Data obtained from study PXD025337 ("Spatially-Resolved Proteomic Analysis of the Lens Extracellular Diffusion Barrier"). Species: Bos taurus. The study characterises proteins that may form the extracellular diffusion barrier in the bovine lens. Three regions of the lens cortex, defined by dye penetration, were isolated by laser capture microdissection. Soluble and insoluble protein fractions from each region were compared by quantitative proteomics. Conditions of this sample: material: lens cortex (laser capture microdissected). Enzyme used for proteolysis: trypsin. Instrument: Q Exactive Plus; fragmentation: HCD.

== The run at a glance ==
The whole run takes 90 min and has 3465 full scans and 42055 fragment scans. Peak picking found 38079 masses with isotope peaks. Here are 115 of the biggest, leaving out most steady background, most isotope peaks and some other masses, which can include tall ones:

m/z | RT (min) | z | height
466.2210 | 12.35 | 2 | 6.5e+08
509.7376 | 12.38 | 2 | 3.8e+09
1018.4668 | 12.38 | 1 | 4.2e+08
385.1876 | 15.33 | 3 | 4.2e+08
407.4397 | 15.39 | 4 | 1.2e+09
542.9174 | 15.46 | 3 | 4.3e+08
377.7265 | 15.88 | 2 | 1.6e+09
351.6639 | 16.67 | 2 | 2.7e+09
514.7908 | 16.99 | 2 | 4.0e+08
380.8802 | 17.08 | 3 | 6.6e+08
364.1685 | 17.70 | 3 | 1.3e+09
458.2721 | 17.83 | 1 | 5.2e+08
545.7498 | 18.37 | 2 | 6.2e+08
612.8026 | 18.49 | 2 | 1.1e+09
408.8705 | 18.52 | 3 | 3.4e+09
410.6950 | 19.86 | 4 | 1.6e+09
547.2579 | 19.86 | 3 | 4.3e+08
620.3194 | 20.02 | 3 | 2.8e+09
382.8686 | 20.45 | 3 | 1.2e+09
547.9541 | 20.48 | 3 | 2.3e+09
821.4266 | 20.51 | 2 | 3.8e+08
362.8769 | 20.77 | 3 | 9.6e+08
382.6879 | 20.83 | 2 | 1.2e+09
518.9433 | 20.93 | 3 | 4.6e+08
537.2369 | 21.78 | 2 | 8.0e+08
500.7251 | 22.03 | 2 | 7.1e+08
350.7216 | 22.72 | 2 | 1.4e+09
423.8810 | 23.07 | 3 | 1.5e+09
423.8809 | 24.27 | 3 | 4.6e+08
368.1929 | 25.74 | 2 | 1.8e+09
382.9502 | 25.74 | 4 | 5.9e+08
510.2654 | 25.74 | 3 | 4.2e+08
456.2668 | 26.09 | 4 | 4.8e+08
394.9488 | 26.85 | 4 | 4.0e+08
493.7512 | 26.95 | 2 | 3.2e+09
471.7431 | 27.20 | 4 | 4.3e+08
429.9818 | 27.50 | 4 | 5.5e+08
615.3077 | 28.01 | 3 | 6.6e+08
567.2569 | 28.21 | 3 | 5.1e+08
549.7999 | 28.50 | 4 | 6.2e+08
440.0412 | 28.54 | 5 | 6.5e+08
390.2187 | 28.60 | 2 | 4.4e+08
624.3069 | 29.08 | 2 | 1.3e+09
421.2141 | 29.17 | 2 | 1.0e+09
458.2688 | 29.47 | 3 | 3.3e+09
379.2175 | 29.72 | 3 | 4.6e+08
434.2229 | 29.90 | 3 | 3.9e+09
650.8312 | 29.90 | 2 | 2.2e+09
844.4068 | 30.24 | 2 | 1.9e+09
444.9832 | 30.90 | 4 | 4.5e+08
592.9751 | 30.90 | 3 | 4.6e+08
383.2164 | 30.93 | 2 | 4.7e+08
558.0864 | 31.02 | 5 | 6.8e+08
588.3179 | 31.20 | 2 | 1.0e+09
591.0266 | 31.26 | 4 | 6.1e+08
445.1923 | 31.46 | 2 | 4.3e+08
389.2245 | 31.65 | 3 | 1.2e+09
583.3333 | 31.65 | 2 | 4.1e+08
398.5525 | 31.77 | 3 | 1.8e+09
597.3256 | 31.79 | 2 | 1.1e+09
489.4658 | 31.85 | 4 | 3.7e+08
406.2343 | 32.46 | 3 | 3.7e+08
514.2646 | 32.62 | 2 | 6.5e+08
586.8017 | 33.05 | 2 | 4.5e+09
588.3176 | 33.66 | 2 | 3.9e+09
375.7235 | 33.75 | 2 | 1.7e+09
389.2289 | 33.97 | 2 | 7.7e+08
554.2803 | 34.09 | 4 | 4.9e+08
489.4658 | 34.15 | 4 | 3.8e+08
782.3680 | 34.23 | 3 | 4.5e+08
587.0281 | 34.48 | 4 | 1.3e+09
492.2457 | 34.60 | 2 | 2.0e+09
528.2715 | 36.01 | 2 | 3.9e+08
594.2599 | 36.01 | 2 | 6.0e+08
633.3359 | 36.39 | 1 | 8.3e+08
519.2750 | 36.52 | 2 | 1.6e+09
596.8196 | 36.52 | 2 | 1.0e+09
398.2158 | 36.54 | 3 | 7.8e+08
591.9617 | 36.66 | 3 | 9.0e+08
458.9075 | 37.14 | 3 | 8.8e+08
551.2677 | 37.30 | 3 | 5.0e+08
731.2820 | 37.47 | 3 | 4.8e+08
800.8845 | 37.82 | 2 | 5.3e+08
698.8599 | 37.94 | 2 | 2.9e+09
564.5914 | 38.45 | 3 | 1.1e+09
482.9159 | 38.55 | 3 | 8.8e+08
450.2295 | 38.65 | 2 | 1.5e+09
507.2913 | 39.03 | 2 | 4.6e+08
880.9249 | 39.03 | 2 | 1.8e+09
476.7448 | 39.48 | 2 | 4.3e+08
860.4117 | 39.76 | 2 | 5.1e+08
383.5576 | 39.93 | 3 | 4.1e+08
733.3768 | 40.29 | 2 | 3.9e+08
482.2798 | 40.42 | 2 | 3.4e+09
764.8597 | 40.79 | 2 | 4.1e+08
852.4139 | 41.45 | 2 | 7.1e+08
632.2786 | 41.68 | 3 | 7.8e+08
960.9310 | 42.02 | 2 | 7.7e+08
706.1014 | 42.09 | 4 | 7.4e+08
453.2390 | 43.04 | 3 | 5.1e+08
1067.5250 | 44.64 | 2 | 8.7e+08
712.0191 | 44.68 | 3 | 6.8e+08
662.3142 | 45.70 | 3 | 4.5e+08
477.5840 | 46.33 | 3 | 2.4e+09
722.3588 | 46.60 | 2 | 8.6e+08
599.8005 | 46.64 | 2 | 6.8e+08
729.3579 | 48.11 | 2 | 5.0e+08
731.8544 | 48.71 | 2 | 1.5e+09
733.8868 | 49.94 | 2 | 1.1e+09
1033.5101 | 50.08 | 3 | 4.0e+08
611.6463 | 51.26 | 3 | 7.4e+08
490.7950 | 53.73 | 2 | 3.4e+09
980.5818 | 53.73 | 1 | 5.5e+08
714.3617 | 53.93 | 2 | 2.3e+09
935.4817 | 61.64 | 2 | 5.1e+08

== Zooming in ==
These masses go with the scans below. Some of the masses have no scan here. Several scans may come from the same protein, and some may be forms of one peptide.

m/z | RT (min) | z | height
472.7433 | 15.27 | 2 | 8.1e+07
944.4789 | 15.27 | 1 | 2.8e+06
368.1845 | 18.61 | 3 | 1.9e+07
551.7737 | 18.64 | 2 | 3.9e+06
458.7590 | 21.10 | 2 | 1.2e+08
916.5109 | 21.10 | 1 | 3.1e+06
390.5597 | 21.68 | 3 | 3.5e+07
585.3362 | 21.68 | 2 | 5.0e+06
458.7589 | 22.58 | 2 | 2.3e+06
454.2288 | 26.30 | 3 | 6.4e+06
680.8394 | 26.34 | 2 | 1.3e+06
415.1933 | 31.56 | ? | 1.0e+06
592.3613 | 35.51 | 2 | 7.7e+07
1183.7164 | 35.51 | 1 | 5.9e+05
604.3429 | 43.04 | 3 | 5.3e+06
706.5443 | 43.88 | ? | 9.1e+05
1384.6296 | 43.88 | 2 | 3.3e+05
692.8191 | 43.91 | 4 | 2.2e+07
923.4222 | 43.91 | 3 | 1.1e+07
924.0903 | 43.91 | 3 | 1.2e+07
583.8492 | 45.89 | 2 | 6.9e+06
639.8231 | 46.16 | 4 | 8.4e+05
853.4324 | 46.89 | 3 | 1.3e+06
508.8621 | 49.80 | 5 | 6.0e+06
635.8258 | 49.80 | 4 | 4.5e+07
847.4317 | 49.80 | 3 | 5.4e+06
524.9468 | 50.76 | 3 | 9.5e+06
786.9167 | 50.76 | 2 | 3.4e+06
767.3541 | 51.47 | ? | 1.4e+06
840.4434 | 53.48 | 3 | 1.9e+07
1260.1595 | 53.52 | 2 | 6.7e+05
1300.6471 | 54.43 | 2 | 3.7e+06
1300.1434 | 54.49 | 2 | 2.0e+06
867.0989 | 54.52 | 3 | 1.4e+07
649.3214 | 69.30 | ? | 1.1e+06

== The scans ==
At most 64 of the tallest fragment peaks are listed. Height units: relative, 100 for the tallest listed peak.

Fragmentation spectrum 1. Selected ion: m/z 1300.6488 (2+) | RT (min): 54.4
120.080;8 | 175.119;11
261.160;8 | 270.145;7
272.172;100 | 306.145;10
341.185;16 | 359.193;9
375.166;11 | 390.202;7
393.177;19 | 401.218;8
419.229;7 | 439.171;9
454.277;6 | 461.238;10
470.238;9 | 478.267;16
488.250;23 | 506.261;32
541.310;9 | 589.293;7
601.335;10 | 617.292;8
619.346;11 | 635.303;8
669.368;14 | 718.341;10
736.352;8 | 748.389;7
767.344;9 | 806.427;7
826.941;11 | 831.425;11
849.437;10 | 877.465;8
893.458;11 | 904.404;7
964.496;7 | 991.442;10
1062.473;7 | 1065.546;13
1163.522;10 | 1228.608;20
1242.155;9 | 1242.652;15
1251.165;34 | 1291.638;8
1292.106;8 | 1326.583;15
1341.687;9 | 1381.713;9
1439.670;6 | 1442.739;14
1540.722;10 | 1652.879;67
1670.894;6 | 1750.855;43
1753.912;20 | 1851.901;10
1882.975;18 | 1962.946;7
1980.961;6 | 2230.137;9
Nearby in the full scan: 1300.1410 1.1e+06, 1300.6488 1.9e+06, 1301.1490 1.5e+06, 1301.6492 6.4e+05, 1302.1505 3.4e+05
Annotation:
y1 +R: 175.12
y2 +P: 272.17
y3 +S[+79.9663]: 439.17
y7: 767.34
y8 +H: 904.40
y9 +S: 991.44
y10 +A: 1062.47
y11 +T: 1163.52
y12 +Y: 1326.58
y13 +L: 1439.67
y14 +T: 1540.72
y16 +PI: 1750.86
y17 +T: 1851.90
y18 +E: 1980.96
b4: 359.19
b5 +F: 506.26
b6 +I: 619.35
b7 +E: 748.39
b8 +T: 849.44
y4-H3PO4: 454.28
y5-H3PO4: 541.31
y7-H3PO4: 669.37
y8-H3PO4: 806.43
y9-H3PO4: 893.46
y10-H3PO4: 964.50
y11-H3PO4: 1065.55
y12-H3PO4: 1228.61
y13-H3PO4: 1341.69
y14-H3PO4: 1442.74
y16-H3PO4: 1652.88
y16-H3PO4++: 826.94
y17-H3PO4: 1753.91
y17-H3PO4++: 877.47
y18-H3PO4: 1882.98
y18-H2O: 1962.95
b3-H2O: 270.15
b4-H2O: 341.19
b5-H2O: 488.25
b6-H2O: 601.34
b8-H2O: 831.43
b22-H3PO4: 2230.14
a5: 478.27
prec-H3PO4++: 1251.17
prec-NH3++: 1291.64
FI internal: 261.16
SAF internal: 306.15
FIE internal: 390.20
SSAF internal: 393.18
SAFI internal: 419.23
AFIE internal: 461.24
Imm-F: 120.08
Top candidate: LSSAFIETPITLYTASHGASLS[+79.9663]PR at M+1 [very strong]

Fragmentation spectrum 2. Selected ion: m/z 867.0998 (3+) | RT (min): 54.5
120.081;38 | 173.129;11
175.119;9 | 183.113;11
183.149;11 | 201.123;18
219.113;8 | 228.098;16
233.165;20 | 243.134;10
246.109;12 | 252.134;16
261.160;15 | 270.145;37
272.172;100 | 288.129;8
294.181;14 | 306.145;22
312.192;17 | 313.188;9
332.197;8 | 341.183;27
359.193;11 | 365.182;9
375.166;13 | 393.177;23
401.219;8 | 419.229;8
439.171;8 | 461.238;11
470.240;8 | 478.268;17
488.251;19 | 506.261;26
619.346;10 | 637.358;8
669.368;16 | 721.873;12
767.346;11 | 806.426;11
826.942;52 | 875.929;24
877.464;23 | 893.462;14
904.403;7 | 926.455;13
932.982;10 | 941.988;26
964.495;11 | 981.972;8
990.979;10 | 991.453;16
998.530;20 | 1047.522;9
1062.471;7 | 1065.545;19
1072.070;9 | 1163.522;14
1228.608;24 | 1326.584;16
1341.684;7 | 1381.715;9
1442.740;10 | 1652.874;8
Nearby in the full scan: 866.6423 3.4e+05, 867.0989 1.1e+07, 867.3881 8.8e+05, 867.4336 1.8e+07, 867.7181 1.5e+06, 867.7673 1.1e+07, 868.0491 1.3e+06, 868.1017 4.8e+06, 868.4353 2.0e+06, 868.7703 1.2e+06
Annotation:
y1 +R: 175.12
y2 +P: 272.17
y3 +S[+79.9663]: 439.17
y7: 767.35
y8 +H: 904.40
y10 +AS: 1062.47
y11 +T: 1163.52
y12 +Y: 1326.58
y16++: 875.93
y17++ +T: 926.46
y18++ +E: 990.98
y19++ +I: 1047.52
b2 +LS: 201.12
b4 +SA: 359.19
b5 +F: 506.26
b6 +I: 619.35
y7-H3PO4: 669.37
y8-H3PO4: 806.43
y9-H3PO4: 893.46
y10-H3PO4: 964.50
y11-H3PO4: 1065.55
y12-H3PO4: 1228.61
y13-H3PO4: 1341.68
y14-H3PO4: 1442.74
y14-H3PO4++: 721.87
y16-H3PO4: 1652.87
y16-H3PO4++: 826.94
y17-H3PO4++: 877.46
y18-H3PO4++: 941.99
y18-H2O++: 981.97
y19-H3PO4++: 998.53
b2-H2O: 183.11
b3-H2O: 270.15
b4-H2O: 341.18
b5-H2O: 488.25
a2: 173.13
a5: 478.27
AF internal: 219.11
SSA-H2O internal: 228.10
FI-CO internal: 233.17
IE internal: 243.13
SSA internal: 246.11
FI internal: 261.16
TPI-H2O internal: 294.18
SAF internal: 306.15
TPI internal: 312.19
AFI internal: 332.20
SSAF internal: 393.18
SAFI internal: 419.23
AFIE internal: 461.24
Imm-F: 120.08
Top candidate: LSSAFIETPITLYTASHGASLS[+79.9663]PR [strong]

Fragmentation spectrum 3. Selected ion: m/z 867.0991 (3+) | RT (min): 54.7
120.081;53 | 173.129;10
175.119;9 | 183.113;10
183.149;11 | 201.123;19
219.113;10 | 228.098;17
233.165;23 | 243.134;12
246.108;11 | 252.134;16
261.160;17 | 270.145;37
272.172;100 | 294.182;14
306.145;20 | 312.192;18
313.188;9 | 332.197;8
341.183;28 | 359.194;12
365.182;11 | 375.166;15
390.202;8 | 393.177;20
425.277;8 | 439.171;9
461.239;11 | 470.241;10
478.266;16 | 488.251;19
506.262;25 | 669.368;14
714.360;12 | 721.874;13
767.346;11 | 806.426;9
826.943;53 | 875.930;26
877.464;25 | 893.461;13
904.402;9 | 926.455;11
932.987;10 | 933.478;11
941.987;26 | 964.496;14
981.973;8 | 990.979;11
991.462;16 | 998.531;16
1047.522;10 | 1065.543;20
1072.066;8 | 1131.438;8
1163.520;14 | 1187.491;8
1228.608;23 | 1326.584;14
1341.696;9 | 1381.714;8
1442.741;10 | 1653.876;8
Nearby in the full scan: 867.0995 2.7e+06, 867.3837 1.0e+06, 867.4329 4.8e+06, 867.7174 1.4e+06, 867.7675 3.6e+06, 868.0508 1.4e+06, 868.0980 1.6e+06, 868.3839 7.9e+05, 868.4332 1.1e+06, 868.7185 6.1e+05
The same precursor as scan 2 and at about the same time. The peaks in common include scan 2's y7, y8, y11, y12, y16++, y17++, y18++ and y19++.
Annotation:
y1 +R: 175.12
y2 +P: 272.17
y3 +S[+79.9663]: 439.17
y7: 767.35
y8 +H: 904.40
y11 +TAS: 1163.52
y12 +Y: 1326.58
y16++: 875.93
y17++ +T: 926.46
y18++ +E: 990.98
y19++ +I: 1047.52
b2 +LS: 201.12
b4 +SA: 359.19
b5 +F: 506.26
y7-H3PO4: 669.37
y8-H3PO4: 806.43
y9-H3PO4: 893.46
y10-H3PO4: 964.50
y11-H3PO4: 1065.54
y12-H3PO4: 1228.61
y13-H3PO4: 1341.70
y14-H3PO4: 1442.74
y14-H3PO4++: 721.87
y16-H3PO4++: 826.94
y17-H3PO4++: 877.46
y18-H3PO4++: 941.99
y18-H2O++: 981.97
y19-H3PO4++: 998.53
b2-H2O: 183.11
b3-H2O: 270.15
b4-H2O: 341.18
b5-H2O: 488.25
b21-H2O++: 1072.07
a2: 173.13
a5: 478.27
AF internal: 219.11
SSA-H2O internal: 228.10
FI-CO internal: 233.17
IE internal: 243.13
SSA internal: 246.11
FI internal: 261.16
TPI-H2O internal: 294.18
SAF internal: 306.15
TPI internal: 312.19
AFI internal: 332.20
FIE internal: 390.20
SSAF internal: 393.18
PITL internal: 425.28
AFIE internal: 461.24
Imm-F: 120.08
Top candidate: LSSAFIETPITLYTASHGASLS[+79.9663]PR [strong]

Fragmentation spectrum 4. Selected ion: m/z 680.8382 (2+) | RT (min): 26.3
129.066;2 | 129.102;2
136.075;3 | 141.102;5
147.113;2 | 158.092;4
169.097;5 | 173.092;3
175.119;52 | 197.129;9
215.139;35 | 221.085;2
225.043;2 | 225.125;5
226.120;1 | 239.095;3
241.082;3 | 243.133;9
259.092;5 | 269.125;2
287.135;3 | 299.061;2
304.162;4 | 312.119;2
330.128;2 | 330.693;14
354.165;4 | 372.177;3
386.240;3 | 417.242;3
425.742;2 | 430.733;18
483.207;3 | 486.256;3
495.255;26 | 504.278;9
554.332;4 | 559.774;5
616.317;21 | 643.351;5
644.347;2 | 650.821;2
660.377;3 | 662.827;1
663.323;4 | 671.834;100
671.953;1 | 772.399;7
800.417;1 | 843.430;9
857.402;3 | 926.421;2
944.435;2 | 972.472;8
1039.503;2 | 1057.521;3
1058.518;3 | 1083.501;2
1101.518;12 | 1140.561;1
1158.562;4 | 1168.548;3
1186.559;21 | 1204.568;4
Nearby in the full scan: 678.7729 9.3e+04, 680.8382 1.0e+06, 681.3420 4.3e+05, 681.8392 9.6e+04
Annotation:
y1 +R: 175.12
y2 +E: 304.16
y3 +L: 417.24
y4 +S: 504.28
y5 +R: 660.38
y5++: 330.69
y7++ +AE: 430.73
y8++ +E: 495.26
y9++ +E: 559.77
y10++ +I: 616.32
b2 +EI: 243.13
b3 +E: 372.18
b7: 857.40
b8 +S: 944.44
b9 +L: 1057.52
b10 +E: 1186.56
y1-NH3: 158.09
y2-NH3: 287.14
y5-NH3: 643.35
y6-NH3: 772.40
y7-NH3: 843.43
y8-NH3: 972.47
y9-NH3: 1101.52
b2-H2O: 225.13
b3-H2O: 354.17
b4-H2O: 483.21
b8-H2O: 926.42
b9-H2O: 1039.50
b10-H2O: 1168.55
a2: 215.14
a10: 1158.56
prec-H2O++: 671.83
EE-H2O internal: 241.08
EE internal: 259.09
EEA-H2O internal: 312.12
EEA internal: 330.13
b9 isotope: 1058.52
Top candidate: EIEEAERSLER [very strong]

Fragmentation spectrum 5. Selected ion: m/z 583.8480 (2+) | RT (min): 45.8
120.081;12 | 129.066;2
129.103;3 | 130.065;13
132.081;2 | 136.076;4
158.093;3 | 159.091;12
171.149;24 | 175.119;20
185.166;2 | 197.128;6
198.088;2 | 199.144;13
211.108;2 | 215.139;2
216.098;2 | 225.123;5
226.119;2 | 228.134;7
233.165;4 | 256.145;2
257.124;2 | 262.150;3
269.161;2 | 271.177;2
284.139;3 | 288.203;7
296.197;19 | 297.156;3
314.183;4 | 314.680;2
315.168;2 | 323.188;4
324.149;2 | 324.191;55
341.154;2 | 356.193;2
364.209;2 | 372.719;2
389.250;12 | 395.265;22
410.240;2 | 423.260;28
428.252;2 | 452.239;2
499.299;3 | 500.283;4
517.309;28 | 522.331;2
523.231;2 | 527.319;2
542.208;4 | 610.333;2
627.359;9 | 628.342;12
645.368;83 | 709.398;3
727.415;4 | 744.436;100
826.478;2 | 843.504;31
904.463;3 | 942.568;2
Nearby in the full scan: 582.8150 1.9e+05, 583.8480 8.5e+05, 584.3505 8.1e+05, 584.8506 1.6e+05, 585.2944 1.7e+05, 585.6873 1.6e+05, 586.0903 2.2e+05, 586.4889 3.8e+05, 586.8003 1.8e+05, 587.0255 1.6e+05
Annotation:
y1 +R: 175.12
y2 +L: 288.20
y3 +T: 389.25
y4 +Q: 517.31
y5 +Q: 645.37
y5++: 323.19
y6 +V: 744.44
y6++: 372.72
y7 +V: 843.50
y8 +V: 942.57
b2 +[-17.0265]-QL: 225.12
b3 +V: 324.19
b4 +V: 423.26
b5 +V: 522.33
y1-NH3: 158.09
y2-NH3: 271.18
y4-H2O: 499.30
y4-NH3: 500.28
y5-H2O: 627.36
y5-NH3: 628.34
y5-H2O++: 314.18
y6-NH3: 727.42
y6-NH3++: 364.21
y7-NH3: 826.48
a2: 197.13
a3: 296.20
a4: 395.27
VV-CO internal: 171.15
VV internal: 199.14
TL internal: 215.14
VQ internal: 228.13
QQ internal: 257.12
VQQ internal: 356.19
Top candidate: [-17.0265]-QLVVVQQTLR [very strong]

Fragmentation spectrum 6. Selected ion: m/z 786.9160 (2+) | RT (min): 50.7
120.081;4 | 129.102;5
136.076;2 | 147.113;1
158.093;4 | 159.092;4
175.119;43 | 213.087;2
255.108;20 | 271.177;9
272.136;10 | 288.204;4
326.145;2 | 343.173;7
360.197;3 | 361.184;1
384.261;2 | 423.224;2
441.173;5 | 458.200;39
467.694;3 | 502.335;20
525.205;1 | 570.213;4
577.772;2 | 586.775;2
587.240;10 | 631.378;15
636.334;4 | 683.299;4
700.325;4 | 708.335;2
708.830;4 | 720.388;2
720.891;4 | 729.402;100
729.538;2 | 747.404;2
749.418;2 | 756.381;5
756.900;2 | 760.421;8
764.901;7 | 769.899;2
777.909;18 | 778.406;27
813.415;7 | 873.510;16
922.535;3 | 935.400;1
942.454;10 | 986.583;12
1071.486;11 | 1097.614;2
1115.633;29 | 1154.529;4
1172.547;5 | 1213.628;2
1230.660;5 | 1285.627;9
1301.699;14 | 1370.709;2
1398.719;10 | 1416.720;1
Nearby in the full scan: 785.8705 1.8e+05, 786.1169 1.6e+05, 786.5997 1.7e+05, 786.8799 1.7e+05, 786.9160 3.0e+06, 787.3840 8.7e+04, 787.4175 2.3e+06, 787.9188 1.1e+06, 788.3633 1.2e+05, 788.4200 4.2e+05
Annotation:
y1 +R: 175.12
y2 +L: 288.20
y4 +TL: 502.34
y5 +E: 631.38
y6 +E: 760.42
y7 +L: 873.51
y8 +I: 986.58
y9 +E: 1115.63
y10 +D: 1230.66
y11 +A: 1301.70
y12++ +R: 729.40
b2 +DR: 272.14
b3 +A: 343.17
b4 +D: 458.20
b5 +E: 587.24
b6 +I: 700.33
b7 +L: 813.42
b8 +E: 942.45
b10 +ET: 1172.55
b10++: 586.78
b11 +L: 1285.63
b12 +L: 1398.72
y1-NH3: 158.09
y2-NH3: 271.18
y3-NH3: 384.26
y9-H2O: 1097.61
y10-NH3: 1213.63
y12-NH3++: 720.89
b2-NH3: 255.11
b3-NH3: 326.15
b4-NH3: 441.17
b5-NH3: 570.21
b6-NH3: 683.30
b10-H2O: 1154.53
b10-H2O++: 577.77
a12: 1370.71
prec-H2O++: 777.91
prec-NH3++: 778.41
Top candidate: DRADEILEETLLR [very strong]

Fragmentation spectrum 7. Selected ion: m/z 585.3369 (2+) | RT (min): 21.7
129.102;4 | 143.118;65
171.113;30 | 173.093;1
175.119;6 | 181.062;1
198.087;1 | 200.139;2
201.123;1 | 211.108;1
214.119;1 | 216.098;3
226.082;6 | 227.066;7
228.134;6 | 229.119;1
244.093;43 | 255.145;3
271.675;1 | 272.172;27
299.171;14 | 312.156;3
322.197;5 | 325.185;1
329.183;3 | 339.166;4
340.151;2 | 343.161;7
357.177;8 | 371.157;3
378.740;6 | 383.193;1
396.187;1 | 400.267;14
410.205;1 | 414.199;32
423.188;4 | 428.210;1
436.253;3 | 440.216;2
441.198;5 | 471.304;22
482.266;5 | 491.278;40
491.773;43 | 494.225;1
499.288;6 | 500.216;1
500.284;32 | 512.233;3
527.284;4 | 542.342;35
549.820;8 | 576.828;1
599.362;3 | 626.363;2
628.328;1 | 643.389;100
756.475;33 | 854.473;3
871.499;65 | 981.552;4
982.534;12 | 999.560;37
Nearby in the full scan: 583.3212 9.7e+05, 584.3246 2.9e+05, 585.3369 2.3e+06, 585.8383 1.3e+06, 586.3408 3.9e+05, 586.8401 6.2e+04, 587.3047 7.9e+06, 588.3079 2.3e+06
Annotation:
y1 +R: 175.12
y2 +P: 272.17
y3 +K: 400.27
y4 +A: 471.30
y5 +A: 542.34
y5++: 271.68
y6 +T: 643.39
y6++: 322.20
y7 +I: 756.48
y7++: 378.74
y8 +D: 871.50
y8++: 436.25
y9 +Q: 999.56
y9++: 500.28
y10++ +V: 549.82
b2 +AV: 171.11
b3 +Q: 299.17
b4 +D: 414.20
b5 +I: 527.28
b6 +T: 628.33
y2-NH3: 255.15
y6-NH3: 626.36
y8-NH3: 854.47
y9-H2O: 981.55
y9-NH3: 982.53
y9-H2O++: 491.28
y9-NH3++: 491.77
b4-H2O: 396.19
a2: 143.12
a5: 499.29
prec-NH3++: 576.83
TA internal: 173.09
AK internal: 200.14
DI-CO internal: 201.12
QD-CO internal: 216.10
VQ internal: 228.13
DI internal: 229.12
QD internal: 244.09
VQD internal: 343.16
QDI internal: 357.18
Top candidate: AVQDITAAKPR [very strong]

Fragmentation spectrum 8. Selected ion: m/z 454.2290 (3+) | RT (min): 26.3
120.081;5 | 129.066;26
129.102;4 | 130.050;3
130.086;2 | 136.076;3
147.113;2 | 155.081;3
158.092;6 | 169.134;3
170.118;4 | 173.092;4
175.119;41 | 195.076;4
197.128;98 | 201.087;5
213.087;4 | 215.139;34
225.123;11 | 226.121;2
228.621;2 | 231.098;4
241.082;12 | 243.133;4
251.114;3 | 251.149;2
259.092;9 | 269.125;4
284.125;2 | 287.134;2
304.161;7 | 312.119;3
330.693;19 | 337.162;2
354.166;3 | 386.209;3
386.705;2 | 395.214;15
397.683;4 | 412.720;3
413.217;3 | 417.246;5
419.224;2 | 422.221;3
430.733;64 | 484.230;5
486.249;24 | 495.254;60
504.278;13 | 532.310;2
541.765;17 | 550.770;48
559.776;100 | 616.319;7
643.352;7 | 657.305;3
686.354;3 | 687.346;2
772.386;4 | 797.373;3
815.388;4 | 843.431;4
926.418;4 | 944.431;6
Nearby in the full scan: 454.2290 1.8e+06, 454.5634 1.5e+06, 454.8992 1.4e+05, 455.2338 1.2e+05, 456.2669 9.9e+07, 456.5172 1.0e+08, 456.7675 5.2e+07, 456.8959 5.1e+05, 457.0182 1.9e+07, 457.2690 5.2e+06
The same neutral mass as scan 4, at another charge and at about the same time. The peaks in common include scan 4's y2, y3, y4, y5++, y7++, y8++, y9++ and y10++.
Annotation:
y1 +R: 175.12
y2 +E: 304.16
y3 +L: 417.25
y4 +S: 504.28
y5++ +R: 330.69
y6++ +E: 395.21
y7++ +A: 430.73
y8++ +E: 495.25
y9++ +E: 559.78
y10++ +I: 616.32
b2 +EI: 243.13
b8: 944.43
y1-NH3: 158.09
y2-NH3: 287.13
y5-NH3: 643.35
y6-H2O++: 386.21
y6-NH3++: 386.71
y7-NH3: 843.43
y7-NH3++: 422.22
y8-H2O++: 486.25
y9-H2O++: 550.77
b2-H2O: 225.12
b3-H2O: 354.17
b8-H2O: 926.42
a2: 215.14
EA-CO internal: 173.09
EA internal: 201.09
EE-CO internal: 231.10
EE-H2O internal: 241.08
EE internal: 259.09
Top candidate: EIEEAERSLER [very strong]

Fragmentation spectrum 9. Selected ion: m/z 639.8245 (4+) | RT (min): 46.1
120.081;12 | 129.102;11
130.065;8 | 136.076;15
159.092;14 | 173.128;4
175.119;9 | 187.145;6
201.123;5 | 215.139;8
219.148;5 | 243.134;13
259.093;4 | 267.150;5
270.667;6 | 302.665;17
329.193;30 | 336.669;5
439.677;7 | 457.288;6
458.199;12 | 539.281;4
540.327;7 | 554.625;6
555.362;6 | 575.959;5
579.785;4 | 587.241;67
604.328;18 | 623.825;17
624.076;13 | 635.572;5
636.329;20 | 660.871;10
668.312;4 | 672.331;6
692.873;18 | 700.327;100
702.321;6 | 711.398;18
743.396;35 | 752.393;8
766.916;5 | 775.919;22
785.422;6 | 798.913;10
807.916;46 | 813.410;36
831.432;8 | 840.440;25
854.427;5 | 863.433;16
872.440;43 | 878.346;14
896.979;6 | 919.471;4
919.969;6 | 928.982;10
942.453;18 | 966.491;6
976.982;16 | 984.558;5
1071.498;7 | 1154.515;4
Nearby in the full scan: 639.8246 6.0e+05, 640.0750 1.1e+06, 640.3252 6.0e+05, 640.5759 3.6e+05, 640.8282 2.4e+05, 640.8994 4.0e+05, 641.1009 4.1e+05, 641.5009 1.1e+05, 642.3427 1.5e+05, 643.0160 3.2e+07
Relative to scan 6, this peptide measures about 983.45 Da heavier. Recurring here: that scan's b4, b5, b6, b7, b8 and y1.
Annotation:
y1 +R: 175.12
y3 +PG: 329.19
y4 +K: 457.29
y5 +M[+15.9949]: 604.33
y5++: 302.67
y10++: 579.79
y11++ +L: 636.33
y12++ +L: 692.87
y13++ +T: 743.40
y14++ +E: 807.92
y15++ +E: 872.44
y16++ +L: 928.98
b4: 458.20
b5 +E: 587.24
b6 +I: 700.33
b7 +L: 813.41
b8 +E: 942.45
b9 +E: 1071.50
b16++: 919.47
b17++ +D: 976.98
y5-CH4SO: 540.33
y5-CH4SO++: 270.67
y6-NH3: 702.32
y12-CH4SO++: 660.87
y13-CH4SO++: 711.40
y14-CH4SO++: 775.92
y14-H2O++: 798.91
y15-CH4SO++: 840.44
y15-H2O++: 863.43
y16-CH4SO++: 896.98
y16-H2O++: 919.97
a6: 672.33
prec-CH4SO++++: 623.83
prec-NH3++++: 635.57
TL-CO internal: 187.15
TL internal: 215.14
EI internal: 243.13
EE internal: 259.09
prec-CH4SO++++ isotope: 624.08
Top candidate: DRADEILEETLLRGPEDM[+15.9949]KPGR [very strong]

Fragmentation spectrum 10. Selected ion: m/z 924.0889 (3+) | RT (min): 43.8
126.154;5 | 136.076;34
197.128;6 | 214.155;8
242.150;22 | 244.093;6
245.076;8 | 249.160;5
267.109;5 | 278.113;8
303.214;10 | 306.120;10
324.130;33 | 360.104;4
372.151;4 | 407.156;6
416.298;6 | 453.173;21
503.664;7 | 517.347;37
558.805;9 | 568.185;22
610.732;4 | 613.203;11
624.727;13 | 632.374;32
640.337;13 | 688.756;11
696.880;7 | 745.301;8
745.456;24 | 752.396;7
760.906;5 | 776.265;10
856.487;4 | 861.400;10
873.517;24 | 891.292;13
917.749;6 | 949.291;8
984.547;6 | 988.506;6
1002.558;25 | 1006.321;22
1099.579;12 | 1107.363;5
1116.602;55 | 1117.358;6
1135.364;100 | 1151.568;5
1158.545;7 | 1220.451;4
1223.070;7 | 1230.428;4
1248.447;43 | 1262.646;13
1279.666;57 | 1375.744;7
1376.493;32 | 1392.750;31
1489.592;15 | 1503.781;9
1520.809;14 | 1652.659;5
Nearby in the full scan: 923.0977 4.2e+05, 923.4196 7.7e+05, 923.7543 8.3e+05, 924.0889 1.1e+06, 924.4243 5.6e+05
Annotation:
y2 +RK: 303.21
y3 +L: 416.30
y4 +T: 517.35
y5 +D: 632.37
y6 +I: 745.46
y7 +Q: 873.52
y8 +E: 1002.56
y9 +N: 1116.60
y9++: 558.81
y10 +Y: 1279.67
y10++: 640.34
y11 +L: 1392.75
y11++: 696.88
y12 +Q: 1520.81
y12++: 760.91
y18++: 1158.55
y19++ +E: 1223.07
y20+++ +H: 861.40
b3 +DAH: 324.13
b4 +E: 453.17
b5 +C[+57.0215]: 613.20
b6 +Y: 776.27
b7 +D: 891.29
b8 +D: 1006.32
b8++: 503.66
b9 +E: 1135.36
b9++: 568.19
b10 +I: 1248.45
b10++: 624.73
b11++ +Q: 688.76
b12 +L: 1489.59
b12++: 745.30
b13 +Y: 1652.66
y7-NH3: 856.49
y8-H2O: 984.55
y9-NH3: 1099.58
y10-NH3: 1262.65
y12-NH3: 1503.78
y12-NH3++: 752.40
b3-H2O: 306.12
b9-H2O: 1117.36
b10-H2O: 1230.43
a9: 1107.36
a10: 1220.45
prec-NH3+++: 917.75
IQ-CO internal: 214.16
IQ internal: 242.15
NE internal: 244.09
DE internal: 245.08
HE internal: 267.11
YN internal: 278.11
DDE internal: 360.10
NEQ internal: 372.15
YNE internal: 407.16
Imm-Y: 136.08
Top candidate: DAHEC[+57.0215]YDDEIQLYNEQIDTLRK at M+2 [very strong]

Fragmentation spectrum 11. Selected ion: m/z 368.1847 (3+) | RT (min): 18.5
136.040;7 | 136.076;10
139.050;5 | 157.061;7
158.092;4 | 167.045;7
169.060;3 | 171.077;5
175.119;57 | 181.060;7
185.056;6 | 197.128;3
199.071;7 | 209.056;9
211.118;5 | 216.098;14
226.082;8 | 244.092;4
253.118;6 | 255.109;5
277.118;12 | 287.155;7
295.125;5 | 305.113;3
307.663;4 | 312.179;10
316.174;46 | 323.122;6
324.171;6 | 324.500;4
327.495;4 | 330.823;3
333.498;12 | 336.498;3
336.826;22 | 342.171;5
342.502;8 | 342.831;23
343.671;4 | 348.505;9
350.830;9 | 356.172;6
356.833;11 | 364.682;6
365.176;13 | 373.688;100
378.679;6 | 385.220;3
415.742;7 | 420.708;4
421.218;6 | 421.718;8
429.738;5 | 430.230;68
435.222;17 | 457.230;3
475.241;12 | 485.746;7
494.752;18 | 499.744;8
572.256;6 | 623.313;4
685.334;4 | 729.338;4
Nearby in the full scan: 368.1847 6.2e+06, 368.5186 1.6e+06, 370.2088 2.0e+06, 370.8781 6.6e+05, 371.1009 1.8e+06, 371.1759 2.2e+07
Annotation:
y1 +R: 175.12
y2 +H: 312.18
y3 +Y: 475.24
y4++ +R: 316.17
y5++ +D: 373.69
y6++ +L: 430.23
y6+++: 287.16
y7++ +E: 494.75
b2 +NE: 244.09
y1-NH3: 158.09
y3-H2O: 457.23
y4-NH3++: 307.66
y5-NH3: 729.34
y5-H2O++: 364.68
y5-NH3++: 365.18
y6-NH3++: 421.72
y7-H2O++: 485.75
b2-H2O: 226.08
a2: 216.10
LDR internal: 385.22
DRYH internal: 572.26
Imm-Y: 136.08
Top candidate: NELDRYHR [very strong]

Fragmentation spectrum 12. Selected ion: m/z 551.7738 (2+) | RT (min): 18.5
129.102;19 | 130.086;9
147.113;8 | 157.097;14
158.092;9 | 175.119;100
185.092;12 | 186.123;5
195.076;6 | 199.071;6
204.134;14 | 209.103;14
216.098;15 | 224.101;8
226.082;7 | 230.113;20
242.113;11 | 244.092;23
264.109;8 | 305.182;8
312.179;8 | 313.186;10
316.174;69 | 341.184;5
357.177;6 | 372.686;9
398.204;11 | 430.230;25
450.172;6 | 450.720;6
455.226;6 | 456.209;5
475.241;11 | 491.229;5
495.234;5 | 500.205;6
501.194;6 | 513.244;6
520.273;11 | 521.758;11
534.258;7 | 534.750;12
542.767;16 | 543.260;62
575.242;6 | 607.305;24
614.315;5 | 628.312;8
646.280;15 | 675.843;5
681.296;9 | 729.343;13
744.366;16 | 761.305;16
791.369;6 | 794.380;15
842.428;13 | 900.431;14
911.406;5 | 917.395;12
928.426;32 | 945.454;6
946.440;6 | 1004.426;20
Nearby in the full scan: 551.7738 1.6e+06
The same neutral mass as scan 11, at another charge and at about the same time. Recurring here: that scan's b2, y1, y2, y3, y4++ and y6++.
Annotation:
y1 +R: 175.12
y2 +H: 312.18
y3 +Y: 475.24
y4++ +R: 316.17
y6++ +LD: 430.23
b2 +NE: 244.09
b3 +L: 357.18
b6 +DRY: 791.37
b7 +H: 928.43
y1-NH3: 158.09
y4-NH3: 614.32
y5-NH3: 729.34
y6-NH3: 842.43
b2-H2O: 226.08
b7-NH3: 911.41
b7-NH3++: 456.21
a2: 216.10
a7: 900.43
prec-H2O++: 542.77
prec-NH3++: 543.26
Top candidate: NELDRYHR [very strong]

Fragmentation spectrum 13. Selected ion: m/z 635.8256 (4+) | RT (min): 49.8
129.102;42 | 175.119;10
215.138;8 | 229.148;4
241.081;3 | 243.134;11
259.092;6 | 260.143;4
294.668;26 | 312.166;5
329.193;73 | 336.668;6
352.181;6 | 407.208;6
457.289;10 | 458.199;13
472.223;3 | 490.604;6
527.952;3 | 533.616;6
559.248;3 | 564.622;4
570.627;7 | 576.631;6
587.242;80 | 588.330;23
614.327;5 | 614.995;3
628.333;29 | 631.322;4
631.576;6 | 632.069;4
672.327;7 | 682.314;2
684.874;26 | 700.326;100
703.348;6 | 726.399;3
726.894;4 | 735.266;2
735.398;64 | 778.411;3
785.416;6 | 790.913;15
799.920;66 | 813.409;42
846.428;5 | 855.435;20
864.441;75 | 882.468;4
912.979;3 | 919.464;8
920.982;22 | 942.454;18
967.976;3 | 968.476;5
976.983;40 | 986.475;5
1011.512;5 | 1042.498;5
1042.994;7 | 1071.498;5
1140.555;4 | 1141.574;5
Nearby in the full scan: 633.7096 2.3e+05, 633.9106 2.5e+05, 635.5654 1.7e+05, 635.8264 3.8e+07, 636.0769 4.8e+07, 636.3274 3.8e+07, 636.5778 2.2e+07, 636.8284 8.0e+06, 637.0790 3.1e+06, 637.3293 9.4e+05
Compared with scan 9, the neutral mass is about 16.00 Da lighter. Shared peaks include that scan's b7, b8, b9, b16++, b17++, y1, y3 and y4. Shifted by that mass, divided by the ion's charge: scan 9's y5 to 588.33, y5++ to 294.67, y11++ to 628.33, y12++ to 684.87, y13++ to 735.40.
Annotation:
y1 +R: 175.12
y3 +PG: 329.19
y4 +K: 457.29
y4++: 229.15
y5 +M: 588.33
y5++: 294.67
y6++ +D: 352.18
y9 +GPE: 986.48
y11++ +LR: 628.33
y12++ +L: 684.87
y13++ +T: 735.40
y13+++: 490.60
y14++ +E: 799.92
y14+++: 533.62
y15++ +E: 864.44
y15+++: 576.63
y16++ +L: 920.98
y16+++: 614.33
b4: 458.20
b5 +E: 587.24
b6 +I: 700.33
b7 +L: 813.41
b7++: 407.21
b8 +E: 942.45
b9 +E: 1071.50
b16++: 919.46
b17++ +D: 976.98
b18++ +M: 1042.50
y3-NH3: 312.17
y13-H2O++: 726.40
y14-H2O++: 790.91
y15-H2O++: 855.44
b6-H2O: 682.31
b15-NH3++: 846.43
b17-H2O++: 967.98
a5: 559.25
a6: 672.33
a7: 785.42
prec-H2O++++: 631.32
TL internal: 215.14
EE-H2O internal: 241.08
EI internal: 243.13
EE internal: 259.09
MK internal: 260.14
DMKP internal: 472.22
prec-H2O++++ isotope: 631.58
y13-H2O++ isotope: 726.89
b17-H2O++ isotope: 968.48
b18++ isotope: 1042.99
Top candidate: DRADEILEETLLRGPEDMKPGR [very strong]

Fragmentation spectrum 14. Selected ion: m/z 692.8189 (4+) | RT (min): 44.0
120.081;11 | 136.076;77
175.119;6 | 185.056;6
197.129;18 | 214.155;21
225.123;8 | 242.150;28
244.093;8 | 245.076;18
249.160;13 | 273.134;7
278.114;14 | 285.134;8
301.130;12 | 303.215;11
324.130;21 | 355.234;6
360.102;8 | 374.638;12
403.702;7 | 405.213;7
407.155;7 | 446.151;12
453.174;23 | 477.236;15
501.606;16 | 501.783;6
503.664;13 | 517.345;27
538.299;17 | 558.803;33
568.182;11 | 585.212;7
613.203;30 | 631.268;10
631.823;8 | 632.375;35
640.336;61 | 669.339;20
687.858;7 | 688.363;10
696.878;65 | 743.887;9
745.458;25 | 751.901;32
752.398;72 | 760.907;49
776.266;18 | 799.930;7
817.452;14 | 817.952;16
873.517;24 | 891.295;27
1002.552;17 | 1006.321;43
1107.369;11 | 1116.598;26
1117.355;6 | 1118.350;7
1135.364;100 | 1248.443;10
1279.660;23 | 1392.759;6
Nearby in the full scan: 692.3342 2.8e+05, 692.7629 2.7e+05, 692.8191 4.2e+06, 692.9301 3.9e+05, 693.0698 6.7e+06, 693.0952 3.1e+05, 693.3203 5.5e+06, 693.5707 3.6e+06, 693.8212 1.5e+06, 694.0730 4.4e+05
Annotation:
y2 +RK: 303.22
y4 +TL: 517.35
y5 +D: 632.38
y6 +I: 745.46
y6+++: 249.16
y7 +Q: 873.52
y8 +E: 1002.55
y8++: 501.78
y9 +N: 1116.60
y9++: 558.80
y10 +Y: 1279.66
y10++: 640.34
y11 +L: 1392.76
y11++: 696.88
y12++ +Q: 760.91
y13++ +I: 817.45
b3 +DAH: 324.13
b4 +E: 453.17
b5 +C[+57.0215]: 613.20
b6 +Y: 776.27
b7 +D: 891.30
b7++: 446.15
b8 +D: 1006.32
b8++: 503.66
b9 +E: 1135.36
b9++: 568.18
b10 +I: 1248.44
y10-NH3++: 631.82
y11-NH3++: 688.36
y12-H2O++: 751.90
y12-NH3++: 752.40
b9-H2O: 1117.36
a5: 585.21
a9: 1107.37
IQ-CO internal: 214.16
IQ internal: 242.15
NE internal: 244.09
DE internal: 245.08
YN internal: 278.11
IQL internal: 355.23
DDE internal: 360.10
QLY internal: 405.21
YNE internal: 407.16
Imm-Y: 136.08
y13++ isotope: 817.95
b9-H2O isotope: 1118.35
Top candidate: DAHEC[+57.0215]YDDEIQLYNEQIDTLRK [very strong]

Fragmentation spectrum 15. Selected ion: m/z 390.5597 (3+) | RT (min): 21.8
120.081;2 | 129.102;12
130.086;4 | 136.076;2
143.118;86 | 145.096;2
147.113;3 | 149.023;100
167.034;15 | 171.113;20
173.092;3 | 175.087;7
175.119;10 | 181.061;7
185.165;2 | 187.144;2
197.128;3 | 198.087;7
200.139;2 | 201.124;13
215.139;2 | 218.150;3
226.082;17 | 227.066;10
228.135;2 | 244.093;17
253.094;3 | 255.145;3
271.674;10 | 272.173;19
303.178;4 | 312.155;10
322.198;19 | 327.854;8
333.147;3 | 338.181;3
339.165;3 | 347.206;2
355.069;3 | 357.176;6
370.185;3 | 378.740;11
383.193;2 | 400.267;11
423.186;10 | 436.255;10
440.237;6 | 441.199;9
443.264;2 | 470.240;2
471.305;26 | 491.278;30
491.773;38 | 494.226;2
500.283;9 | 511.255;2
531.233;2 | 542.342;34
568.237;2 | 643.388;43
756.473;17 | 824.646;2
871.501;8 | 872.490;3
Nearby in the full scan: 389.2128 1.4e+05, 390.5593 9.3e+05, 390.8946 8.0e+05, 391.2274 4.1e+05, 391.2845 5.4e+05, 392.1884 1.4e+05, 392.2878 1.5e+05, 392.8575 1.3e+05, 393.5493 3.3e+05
Same neutral mass as scan 7, at another charge and at about the same time. Shared peaks include scan 7's y5++, y6, y6++, y7, y7++, y8, y8++ and y9++.
Annotation:
y1 +R: 175.12
y2 +P: 272.17
y3 +K: 400.27
y4 +A: 471.31
y5 +A: 542.34
y5++: 271.67
y6 +T: 643.39
y6++: 322.20
y7 +I: 756.47
y7++: 378.74
y8 +D: 871.50
y8++: 436.26
y9++ +Q: 500.28
b2 +AV: 171.11
y2-NH3: 255.15
y9-H2O++: 491.28
y9-NH3++: 491.77
a2: 143.12
TA-CO internal: 145.10
TA internal: 173.09
IT-CO internal: 187.14
IT-H2O internal: 197.13
AK internal: 200.14
IT internal: 215.14
VQ internal: 228.14
QD internal: 244.09
QDI internal: 357.18
Top candidate: AVQDITAAKPR [very strong]

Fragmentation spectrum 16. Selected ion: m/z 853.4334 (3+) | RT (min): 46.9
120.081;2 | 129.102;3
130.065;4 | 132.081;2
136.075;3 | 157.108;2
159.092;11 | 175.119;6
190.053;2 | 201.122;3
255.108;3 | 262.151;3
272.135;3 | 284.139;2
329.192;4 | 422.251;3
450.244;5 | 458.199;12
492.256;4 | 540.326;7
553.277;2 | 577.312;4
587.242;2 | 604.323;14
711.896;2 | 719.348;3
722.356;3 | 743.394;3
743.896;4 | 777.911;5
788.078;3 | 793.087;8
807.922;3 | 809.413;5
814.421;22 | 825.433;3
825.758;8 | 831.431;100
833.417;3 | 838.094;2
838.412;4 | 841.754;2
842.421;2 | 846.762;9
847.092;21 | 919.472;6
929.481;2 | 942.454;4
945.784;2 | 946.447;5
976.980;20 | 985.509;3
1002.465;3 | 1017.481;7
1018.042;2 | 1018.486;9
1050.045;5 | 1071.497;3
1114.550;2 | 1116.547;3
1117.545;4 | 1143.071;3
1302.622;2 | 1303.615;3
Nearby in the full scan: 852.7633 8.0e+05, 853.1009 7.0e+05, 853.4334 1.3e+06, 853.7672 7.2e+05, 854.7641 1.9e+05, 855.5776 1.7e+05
Annotation:
y1 +R: 175.12
y3 +PG: 329.19
y5 +M[+15.9949]K: 604.32
y6 +D: 719.35
y9 +GPE: 1002.47
y13++: 743.39
y14++ +E: 807.92
y18++: 1050.05
y20++ +AD: 1143.07
y21+++ +R: 814.42
b2 +DR: 272.14
b4 +AD: 458.20
b5 +E: 587.24
b8 +ILE: 942.45
b9 +E: 1071.50
b13++: 777.91
b16++ +GPE: 919.47
b17++ +D: 976.98
b19++ +M[+15.9949]K: 1114.55
y1-H2O: 157.11
y5-CH4SO: 540.33
y18-CH4SO++: 1018.04
b2-NH3: 255.11
prec-CH4SO+++: 831.43
prec-H2O+++: 846.76
prec-NH3+++: 847.09
y13++ isotope: 743.90
Top candidate: DRADEILEETLLRGPEDM[+15.9949]KPGR at M+2 [strong]

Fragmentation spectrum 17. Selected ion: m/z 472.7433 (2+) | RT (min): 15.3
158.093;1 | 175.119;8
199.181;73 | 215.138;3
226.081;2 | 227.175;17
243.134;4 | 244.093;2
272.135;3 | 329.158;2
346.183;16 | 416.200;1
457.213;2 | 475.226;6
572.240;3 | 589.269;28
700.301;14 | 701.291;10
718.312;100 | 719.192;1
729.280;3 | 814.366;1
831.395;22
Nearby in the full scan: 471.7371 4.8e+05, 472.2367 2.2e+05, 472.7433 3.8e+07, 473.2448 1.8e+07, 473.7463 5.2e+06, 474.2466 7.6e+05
Annotation:
y1 +R: 175.12
y3 +GN: 346.18
y4 +E: 475.23
y5 +N: 589.27
y6 +E: 718.31
y7 +I: 831.40
y7++: 416.20
b2 +II: 227.18
y1-NH3: 158.09
y2-NH3: 272.14
y3-NH3: 329.16
y4-H2O: 457.21
y5-NH3: 572.24
y6-H2O: 700.30
y6-NH3: 701.29
y7-NH3: 814.37
a2: 199.18
IE-CO internal: 215.14
EN-H2O internal: 226.08
IE internal: 243.13
EN internal: 244.09
Top candidate: IIENEGNR [very strong]

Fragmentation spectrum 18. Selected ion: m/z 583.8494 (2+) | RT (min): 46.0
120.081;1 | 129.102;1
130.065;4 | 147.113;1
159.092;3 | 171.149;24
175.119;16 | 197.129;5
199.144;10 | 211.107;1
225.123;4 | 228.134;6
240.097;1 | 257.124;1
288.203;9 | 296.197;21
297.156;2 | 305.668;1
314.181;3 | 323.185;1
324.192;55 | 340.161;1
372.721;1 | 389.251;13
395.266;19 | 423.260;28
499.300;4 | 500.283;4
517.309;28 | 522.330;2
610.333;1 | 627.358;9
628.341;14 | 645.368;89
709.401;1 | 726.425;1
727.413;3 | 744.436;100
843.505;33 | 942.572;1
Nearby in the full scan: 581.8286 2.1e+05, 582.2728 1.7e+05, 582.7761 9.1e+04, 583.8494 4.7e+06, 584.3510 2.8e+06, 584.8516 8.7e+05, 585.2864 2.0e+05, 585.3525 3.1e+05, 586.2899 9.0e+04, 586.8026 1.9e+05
Same precursor as scan 5 and at about the same time. Shared peaks include scan 5's y3, y4, y5, y5++, y6, y6++, y7 and y8.
Annotation:
y1 +R: 175.12
y2 +L: 288.20
y3 +T: 389.25
y4 +Q: 517.31
y5 +Q: 645.37
y5++: 323.19
y6 +V: 744.44
y6++: 372.72
y7 +V: 843.51
y8 +V: 942.57
b2 +[-17.0265]-QL: 225.12
b3 +V: 324.19
b4 +V: 423.26
b5 +V: 522.33
y4-H2O: 499.30
y4-NH3: 500.28
y5-H2O: 627.36
y5-NH3: 628.34
y5-H2O++: 314.18
y6-H2O: 726.43
y6-NH3: 727.41
a2: 197.13
a3: 296.20
a4: 395.27
VV-CO internal: 171.15
VV internal: 199.14
VQ internal: 228.13
QQ internal: 257.12
Top candidate: [-17.0265]-QLVVVQQTLR [very strong]

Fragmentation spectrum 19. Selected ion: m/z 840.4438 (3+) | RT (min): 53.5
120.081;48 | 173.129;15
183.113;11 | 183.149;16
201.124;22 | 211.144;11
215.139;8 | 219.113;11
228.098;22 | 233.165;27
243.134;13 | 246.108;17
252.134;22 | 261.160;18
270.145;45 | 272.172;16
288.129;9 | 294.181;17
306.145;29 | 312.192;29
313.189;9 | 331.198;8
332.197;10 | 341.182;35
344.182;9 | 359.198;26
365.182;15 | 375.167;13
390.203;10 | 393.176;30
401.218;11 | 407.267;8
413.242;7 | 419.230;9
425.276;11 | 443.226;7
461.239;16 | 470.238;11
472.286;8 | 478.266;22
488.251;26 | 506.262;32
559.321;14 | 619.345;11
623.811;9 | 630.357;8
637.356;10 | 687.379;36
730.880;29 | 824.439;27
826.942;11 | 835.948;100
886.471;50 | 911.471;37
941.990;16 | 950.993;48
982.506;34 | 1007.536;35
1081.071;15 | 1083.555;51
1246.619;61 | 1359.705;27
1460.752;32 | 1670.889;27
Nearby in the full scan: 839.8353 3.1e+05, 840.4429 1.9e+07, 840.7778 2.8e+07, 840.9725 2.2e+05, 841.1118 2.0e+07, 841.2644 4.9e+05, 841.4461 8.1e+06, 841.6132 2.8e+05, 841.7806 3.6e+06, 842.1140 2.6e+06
Relative to scan 3, this peptide measures about 79.97 Da lighter. Recurring here: that scan's b2, b5 and y2. Shifted by that mass, divided by the ion's charge: that scan's y7 to 687.38, y8 to 824.44, y11 to 1083.56, y12 to 1246.62, y16++ to 835.95.
Annotation:
y2 +PR: 272.17
y4 +LS: 472.29
y5 +S: 559.32
y6 +A: 630.36
y7 +G: 687.38
y8 +H: 824.44
y9 +S: 911.47
y10 +A: 982.51
y11 +T: 1083.56
y12 +Y: 1246.62
y12++: 623.81
y13 +L: 1359.71
y14 +T: 1460.75
y14++: 730.88
y16 +PI: 1670.89
y16++: 835.95
y17++ +T: 886.47
y18++ +E: 950.99
y19++ +I: 1007.54
b2 +LS: 201.12
b5 +SAF: 506.26
b6 +I: 619.35
b21++: 1081.07
y16-H2O++: 826.94
y18-H2O++: 941.99
b2-H2O: 183.11
b3-H2O: 270.15
b4-H2O: 341.18
b5-H2O: 488.25
a2: 173.13
a5: 478.27
PI-CO internal: 183.15
PI internal: 211.14
IT internal: 215.14
AF internal: 219.11
SSA-H2O internal: 228.10
FI-CO internal: 233.17
IE internal: 243.13
SSA internal: 246.11
FI internal: 261.16
TPI-H2O internal: 294.18
SAF internal: 306.15
TPI internal: 312.19
AFI internal: 332.20
IET internal: 344.18
FIE internal: 390.20
SSAF internal: 393.18
TPIT internal: 413.24
SAFI internal: 419.23
PITL internal: 425.28
AFIE internal: 461.24
Imm-F: 120.08
Top candidate: LSSAFIETPITLYTASHGASLSPR [very strong]

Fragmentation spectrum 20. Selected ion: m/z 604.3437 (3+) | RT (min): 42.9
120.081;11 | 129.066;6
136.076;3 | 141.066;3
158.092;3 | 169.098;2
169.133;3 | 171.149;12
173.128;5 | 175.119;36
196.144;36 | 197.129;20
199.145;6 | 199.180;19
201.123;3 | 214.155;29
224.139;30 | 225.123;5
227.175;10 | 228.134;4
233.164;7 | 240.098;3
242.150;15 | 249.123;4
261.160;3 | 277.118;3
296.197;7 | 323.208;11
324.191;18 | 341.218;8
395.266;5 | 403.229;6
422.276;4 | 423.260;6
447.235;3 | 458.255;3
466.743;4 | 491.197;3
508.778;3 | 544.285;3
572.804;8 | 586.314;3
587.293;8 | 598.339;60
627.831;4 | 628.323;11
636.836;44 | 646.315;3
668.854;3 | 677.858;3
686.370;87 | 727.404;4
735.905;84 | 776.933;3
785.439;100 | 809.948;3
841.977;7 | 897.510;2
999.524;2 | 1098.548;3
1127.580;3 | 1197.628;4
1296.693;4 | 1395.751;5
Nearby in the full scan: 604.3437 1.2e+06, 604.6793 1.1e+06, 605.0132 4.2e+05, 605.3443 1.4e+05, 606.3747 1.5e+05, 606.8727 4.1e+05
Annotation:
y1 +R: 175.12
y3 +LD: 403.23
y5 +NE: 646.32
y7++ +LR: 458.26
y8++ +T: 508.78
y9++ +Q: 572.80
y10++ +Q: 636.84
y11++ +V: 686.37
y12++ +V: 735.91
y13++ +V: 785.44
y14++ +L: 841.98
b2 +QL: 242.15
b3 +V: 341.22
y1-NH3: 158.09
y8-NH3: 999.52
y9-NH3: 1127.58
y10-H2O++: 627.83
y10-NH3++: 628.32
y11-NH3++: 677.86
b2-H2O: 224.14
b2-NH3: 225.12
b3-H2O: 323.21
b3-NH3: 324.19
b4-H2O: 422.28
b4-NH3: 423.26
b14-H2O++: 809.95
a2: 214.16
prec-H2O+++: 598.34
VV-CO internal: 171.15
VV internal: 199.15
VQ internal: 228.13
Top candidate: QLVVVQQTLRNELDR [very strong]

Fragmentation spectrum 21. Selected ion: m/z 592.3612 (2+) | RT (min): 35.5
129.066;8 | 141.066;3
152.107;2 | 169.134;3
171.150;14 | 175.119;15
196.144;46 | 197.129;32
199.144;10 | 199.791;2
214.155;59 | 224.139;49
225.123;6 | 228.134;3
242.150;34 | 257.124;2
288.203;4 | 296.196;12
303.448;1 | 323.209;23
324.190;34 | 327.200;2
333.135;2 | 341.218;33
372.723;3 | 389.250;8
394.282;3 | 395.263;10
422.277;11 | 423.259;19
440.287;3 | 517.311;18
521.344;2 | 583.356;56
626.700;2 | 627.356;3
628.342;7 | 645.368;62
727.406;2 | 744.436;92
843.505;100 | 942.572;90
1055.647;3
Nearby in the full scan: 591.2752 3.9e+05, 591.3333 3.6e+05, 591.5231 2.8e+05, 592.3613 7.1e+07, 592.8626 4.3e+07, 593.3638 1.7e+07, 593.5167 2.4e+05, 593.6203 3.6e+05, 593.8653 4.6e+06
Compared with scan 18, the neutral mass is about 17.02 Da heavier. Shared peaks include that scan's y2, y3, y4, y5, y6, y6++, y7 and y8. Shifted by that mass: that scan's b2 to 242.15, b3 to 341.22, b4 to 440.29.
Annotation:
y1 +R: 175.12
y2 +L: 288.20
y3 +T: 389.25
y4 +Q: 517.31
y5 +Q: 645.37
y6 +V: 744.44
y6++: 372.72
y7 +V: 843.51
y8 +V: 942.57
y9 +L: 1055.65
b2 +QL: 242.15
b3 +V: 341.22
b4 +V: 440.29
y5-H2O: 627.36
y5-NH3: 628.34
y6-NH3: 727.41
b2-H2O: 224.14
b2-NH3: 225.12
b3-H2O: 323.21
b3-NH3: 324.19
b4-H2O: 422.28
b4-NH3: 423.26
b5-H2O: 521.34
a2: 214.16
prec-H2O++: 583.36
VV-CO internal: 171.15
VV internal: 199.14
VQ internal: 228.13
QQ internal: 257.12
Top candidate: QLVVVQQTLR [very strong]

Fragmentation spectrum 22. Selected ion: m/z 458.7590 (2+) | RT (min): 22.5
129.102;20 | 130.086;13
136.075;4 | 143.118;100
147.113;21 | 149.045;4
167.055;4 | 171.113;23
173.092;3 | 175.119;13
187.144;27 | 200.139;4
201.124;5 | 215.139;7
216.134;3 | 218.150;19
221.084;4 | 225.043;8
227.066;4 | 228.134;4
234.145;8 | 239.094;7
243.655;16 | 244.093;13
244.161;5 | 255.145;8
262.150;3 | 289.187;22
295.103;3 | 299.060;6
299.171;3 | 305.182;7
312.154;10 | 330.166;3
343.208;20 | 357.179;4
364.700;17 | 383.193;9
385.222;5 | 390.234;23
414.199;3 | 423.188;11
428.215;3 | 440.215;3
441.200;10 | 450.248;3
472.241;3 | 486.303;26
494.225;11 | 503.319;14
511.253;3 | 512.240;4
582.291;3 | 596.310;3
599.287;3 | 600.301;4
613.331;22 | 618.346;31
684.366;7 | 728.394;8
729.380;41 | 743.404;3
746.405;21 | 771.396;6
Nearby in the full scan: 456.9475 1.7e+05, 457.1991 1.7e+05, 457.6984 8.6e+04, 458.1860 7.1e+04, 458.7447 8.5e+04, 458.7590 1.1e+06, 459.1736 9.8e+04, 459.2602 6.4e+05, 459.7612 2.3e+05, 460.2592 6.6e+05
Relative to scan 15, this peptide measures about 253.15 Da lighter. Shared peaks include scan 15's b2. Moved by the same mass: that scan's y3 to 147.11 (y1 here), y4 to 218.15 (y2 here), y5 to 289.19 (y3 here), y6 to 390.23 (y4 here), y7 to 503.32 (y5 here).
Annotation:
y1 +K: 147.11
y2 +A: 218.15
y3 +A: 289.19
y4 +T: 390.23
y5 +I: 503.32
y6 +D: 618.35
y7 +Q: 746.41
b2 +AV: 171.11
b3 +Q: 299.17
b4 +D: 414.20
y1-H2O: 129.10
y1-NH3: 130.09
y2-H2O: 200.14
y2-NH3: 201.12
y7-H2O: 728.39
y7-NH3: 729.38
y7-H2O++: 364.70
a2: 143.12
prec-NH3++: 450.25
TA internal: 173.09
IT-CO internal: 187.14
IT internal: 215.14
VQ internal: 228.13
QD internal: 244.09
DIT-H2O internal: 312.15
DIT internal: 330.17
QDI internal: 357.18
Top candidate: AVQDITAAK [very strong]

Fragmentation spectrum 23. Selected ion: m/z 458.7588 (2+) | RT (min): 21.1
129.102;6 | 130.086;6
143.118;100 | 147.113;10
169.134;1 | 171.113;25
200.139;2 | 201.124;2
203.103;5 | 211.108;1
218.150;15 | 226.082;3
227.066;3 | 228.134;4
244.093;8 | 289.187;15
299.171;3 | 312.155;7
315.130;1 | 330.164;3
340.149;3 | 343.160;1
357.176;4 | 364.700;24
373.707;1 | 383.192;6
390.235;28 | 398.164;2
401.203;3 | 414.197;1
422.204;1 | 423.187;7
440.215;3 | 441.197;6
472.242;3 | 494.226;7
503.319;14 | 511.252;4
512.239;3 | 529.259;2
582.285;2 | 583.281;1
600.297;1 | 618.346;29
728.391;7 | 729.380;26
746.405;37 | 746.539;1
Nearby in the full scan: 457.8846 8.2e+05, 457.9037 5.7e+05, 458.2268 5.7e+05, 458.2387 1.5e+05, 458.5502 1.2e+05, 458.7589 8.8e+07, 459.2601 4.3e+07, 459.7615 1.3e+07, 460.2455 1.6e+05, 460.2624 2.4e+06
The same precursor as scan 22. Shared peaks include scan 22's b4, y1, y2, y3, y4, y5, y6 and y7.
Annotation:
y1 +K: 147.11
y2 +A: 218.15
y3 +A: 289.19
y4 +T: 390.24
y5 +I: 503.32
y6 +D: 618.35
y7 +Q: 746.41
y7++: 373.71
b2 +AV: 171.11
b3 +Q: 299.17
b4 +D: 414.20
y1-H2O: 129.10
y1-NH3: 130.09
y2-H2O: 200.14
y2-NH3: 201.12
y7-H2O: 728.39
y7-NH3: 729.38
y7-H2O++: 364.70
a2: 143.12
VQ internal: 228.13
QD internal: 244.09
DIT-H2O internal: 312.16
DIT internal: 330.16
VQD internal: 343.16
QDI internal: 357.18
DITA internal: 401.20
Top candidate: AVQDITAAK [very strong]

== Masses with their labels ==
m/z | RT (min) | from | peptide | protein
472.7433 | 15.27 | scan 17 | IIENEGNR | BFSP1
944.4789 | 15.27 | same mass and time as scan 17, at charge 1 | IIENEGNR | BFSP1
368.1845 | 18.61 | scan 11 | NELDRYHR | BFSP1
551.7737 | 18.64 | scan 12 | NELDRYHR | BFSP1
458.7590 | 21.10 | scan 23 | AVQDITAAK | BFSP1
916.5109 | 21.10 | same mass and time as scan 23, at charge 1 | AVQDITAAK | BFSP1
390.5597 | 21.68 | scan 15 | AVQDITAAKPR | BFSP1
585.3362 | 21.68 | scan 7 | AVQDITAAKPR | BFSP1
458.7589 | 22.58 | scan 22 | AVQDITAAK | BFSP1
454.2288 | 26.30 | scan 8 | EIEEAERSLER | BFSP1
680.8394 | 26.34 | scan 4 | EIEEAERSLER | BFSP1
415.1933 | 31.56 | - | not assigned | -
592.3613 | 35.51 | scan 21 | QLVVVQQTLR | BFSP1
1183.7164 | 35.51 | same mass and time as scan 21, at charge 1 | QLVVVQQTLR | BFSP1
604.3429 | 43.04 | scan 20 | QLVVVQQTLRNELDR | BFSP1
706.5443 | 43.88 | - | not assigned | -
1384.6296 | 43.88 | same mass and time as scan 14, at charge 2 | DAHEC[+57.0215]YDDEIQLYNEQIDTLRK | BFSP1
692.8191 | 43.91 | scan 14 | DAHEC[+57.0215]YDDEIQLYNEQIDTLRK | BFSP1
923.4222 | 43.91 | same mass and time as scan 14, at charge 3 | DAHEC[+57.0215]YDDEIQLYNEQIDTLRK | BFSP1
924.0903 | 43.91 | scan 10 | DAHEC[+57.0215]YDDEIQLYNEQIDTLRK at M+2 | BFSP1
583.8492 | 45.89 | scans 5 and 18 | [-17.0265]-QLVVVQQTLR | BFSP1
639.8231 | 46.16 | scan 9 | DRADEILEETLLRGPEDM[+15.9949]KPGR | BFSP1
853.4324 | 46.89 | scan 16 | DRADEILEETLLRGPEDM[+15.9949]KPGR at M+2 | BFSP1
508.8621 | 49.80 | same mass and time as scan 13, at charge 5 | DRADEILEETLLRGPEDMKPGR | BFSP1
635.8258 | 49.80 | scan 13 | DRADEILEETLLRGPEDMKPGR | BFSP1
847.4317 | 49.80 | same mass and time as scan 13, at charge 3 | DRADEILEETLLRGPEDMKPGR | BFSP1
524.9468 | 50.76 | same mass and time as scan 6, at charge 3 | DRADEILEETLLR | BFSP1
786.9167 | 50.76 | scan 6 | DRADEILEETLLR | BFSP1
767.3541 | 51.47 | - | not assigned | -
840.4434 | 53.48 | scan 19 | LSSAFIETPITLYTASHGASLSPR | BFSP1
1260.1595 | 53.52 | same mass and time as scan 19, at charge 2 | LSSAFIETPITLYTASHGASLSPR | BFSP1
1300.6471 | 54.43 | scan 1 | LSSAFIETPITLYTASHGASLS[+79.9663]PR at M+1 | BFSP1
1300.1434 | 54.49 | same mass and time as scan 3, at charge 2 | LSSAFIETPITLYTASHGASLS[+79.9663]PR | BFSP1
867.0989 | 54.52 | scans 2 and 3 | LSSAFIETPITLYTASHGASLS[+79.9663]PR | BFSP1
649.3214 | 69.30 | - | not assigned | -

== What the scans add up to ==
- Scans 1, 2, 3, 4, 5, 6, 7, 8, 9, 10, 11, 12, 13, 14, 15, 16, 17, 18, 19, 20, 21, 22 and 23: 11 peptides of Filensin (BFSP1, Q06002). These scans cover residues 254-286, 293-342, 351-361 and 379-400 of its 757 residues.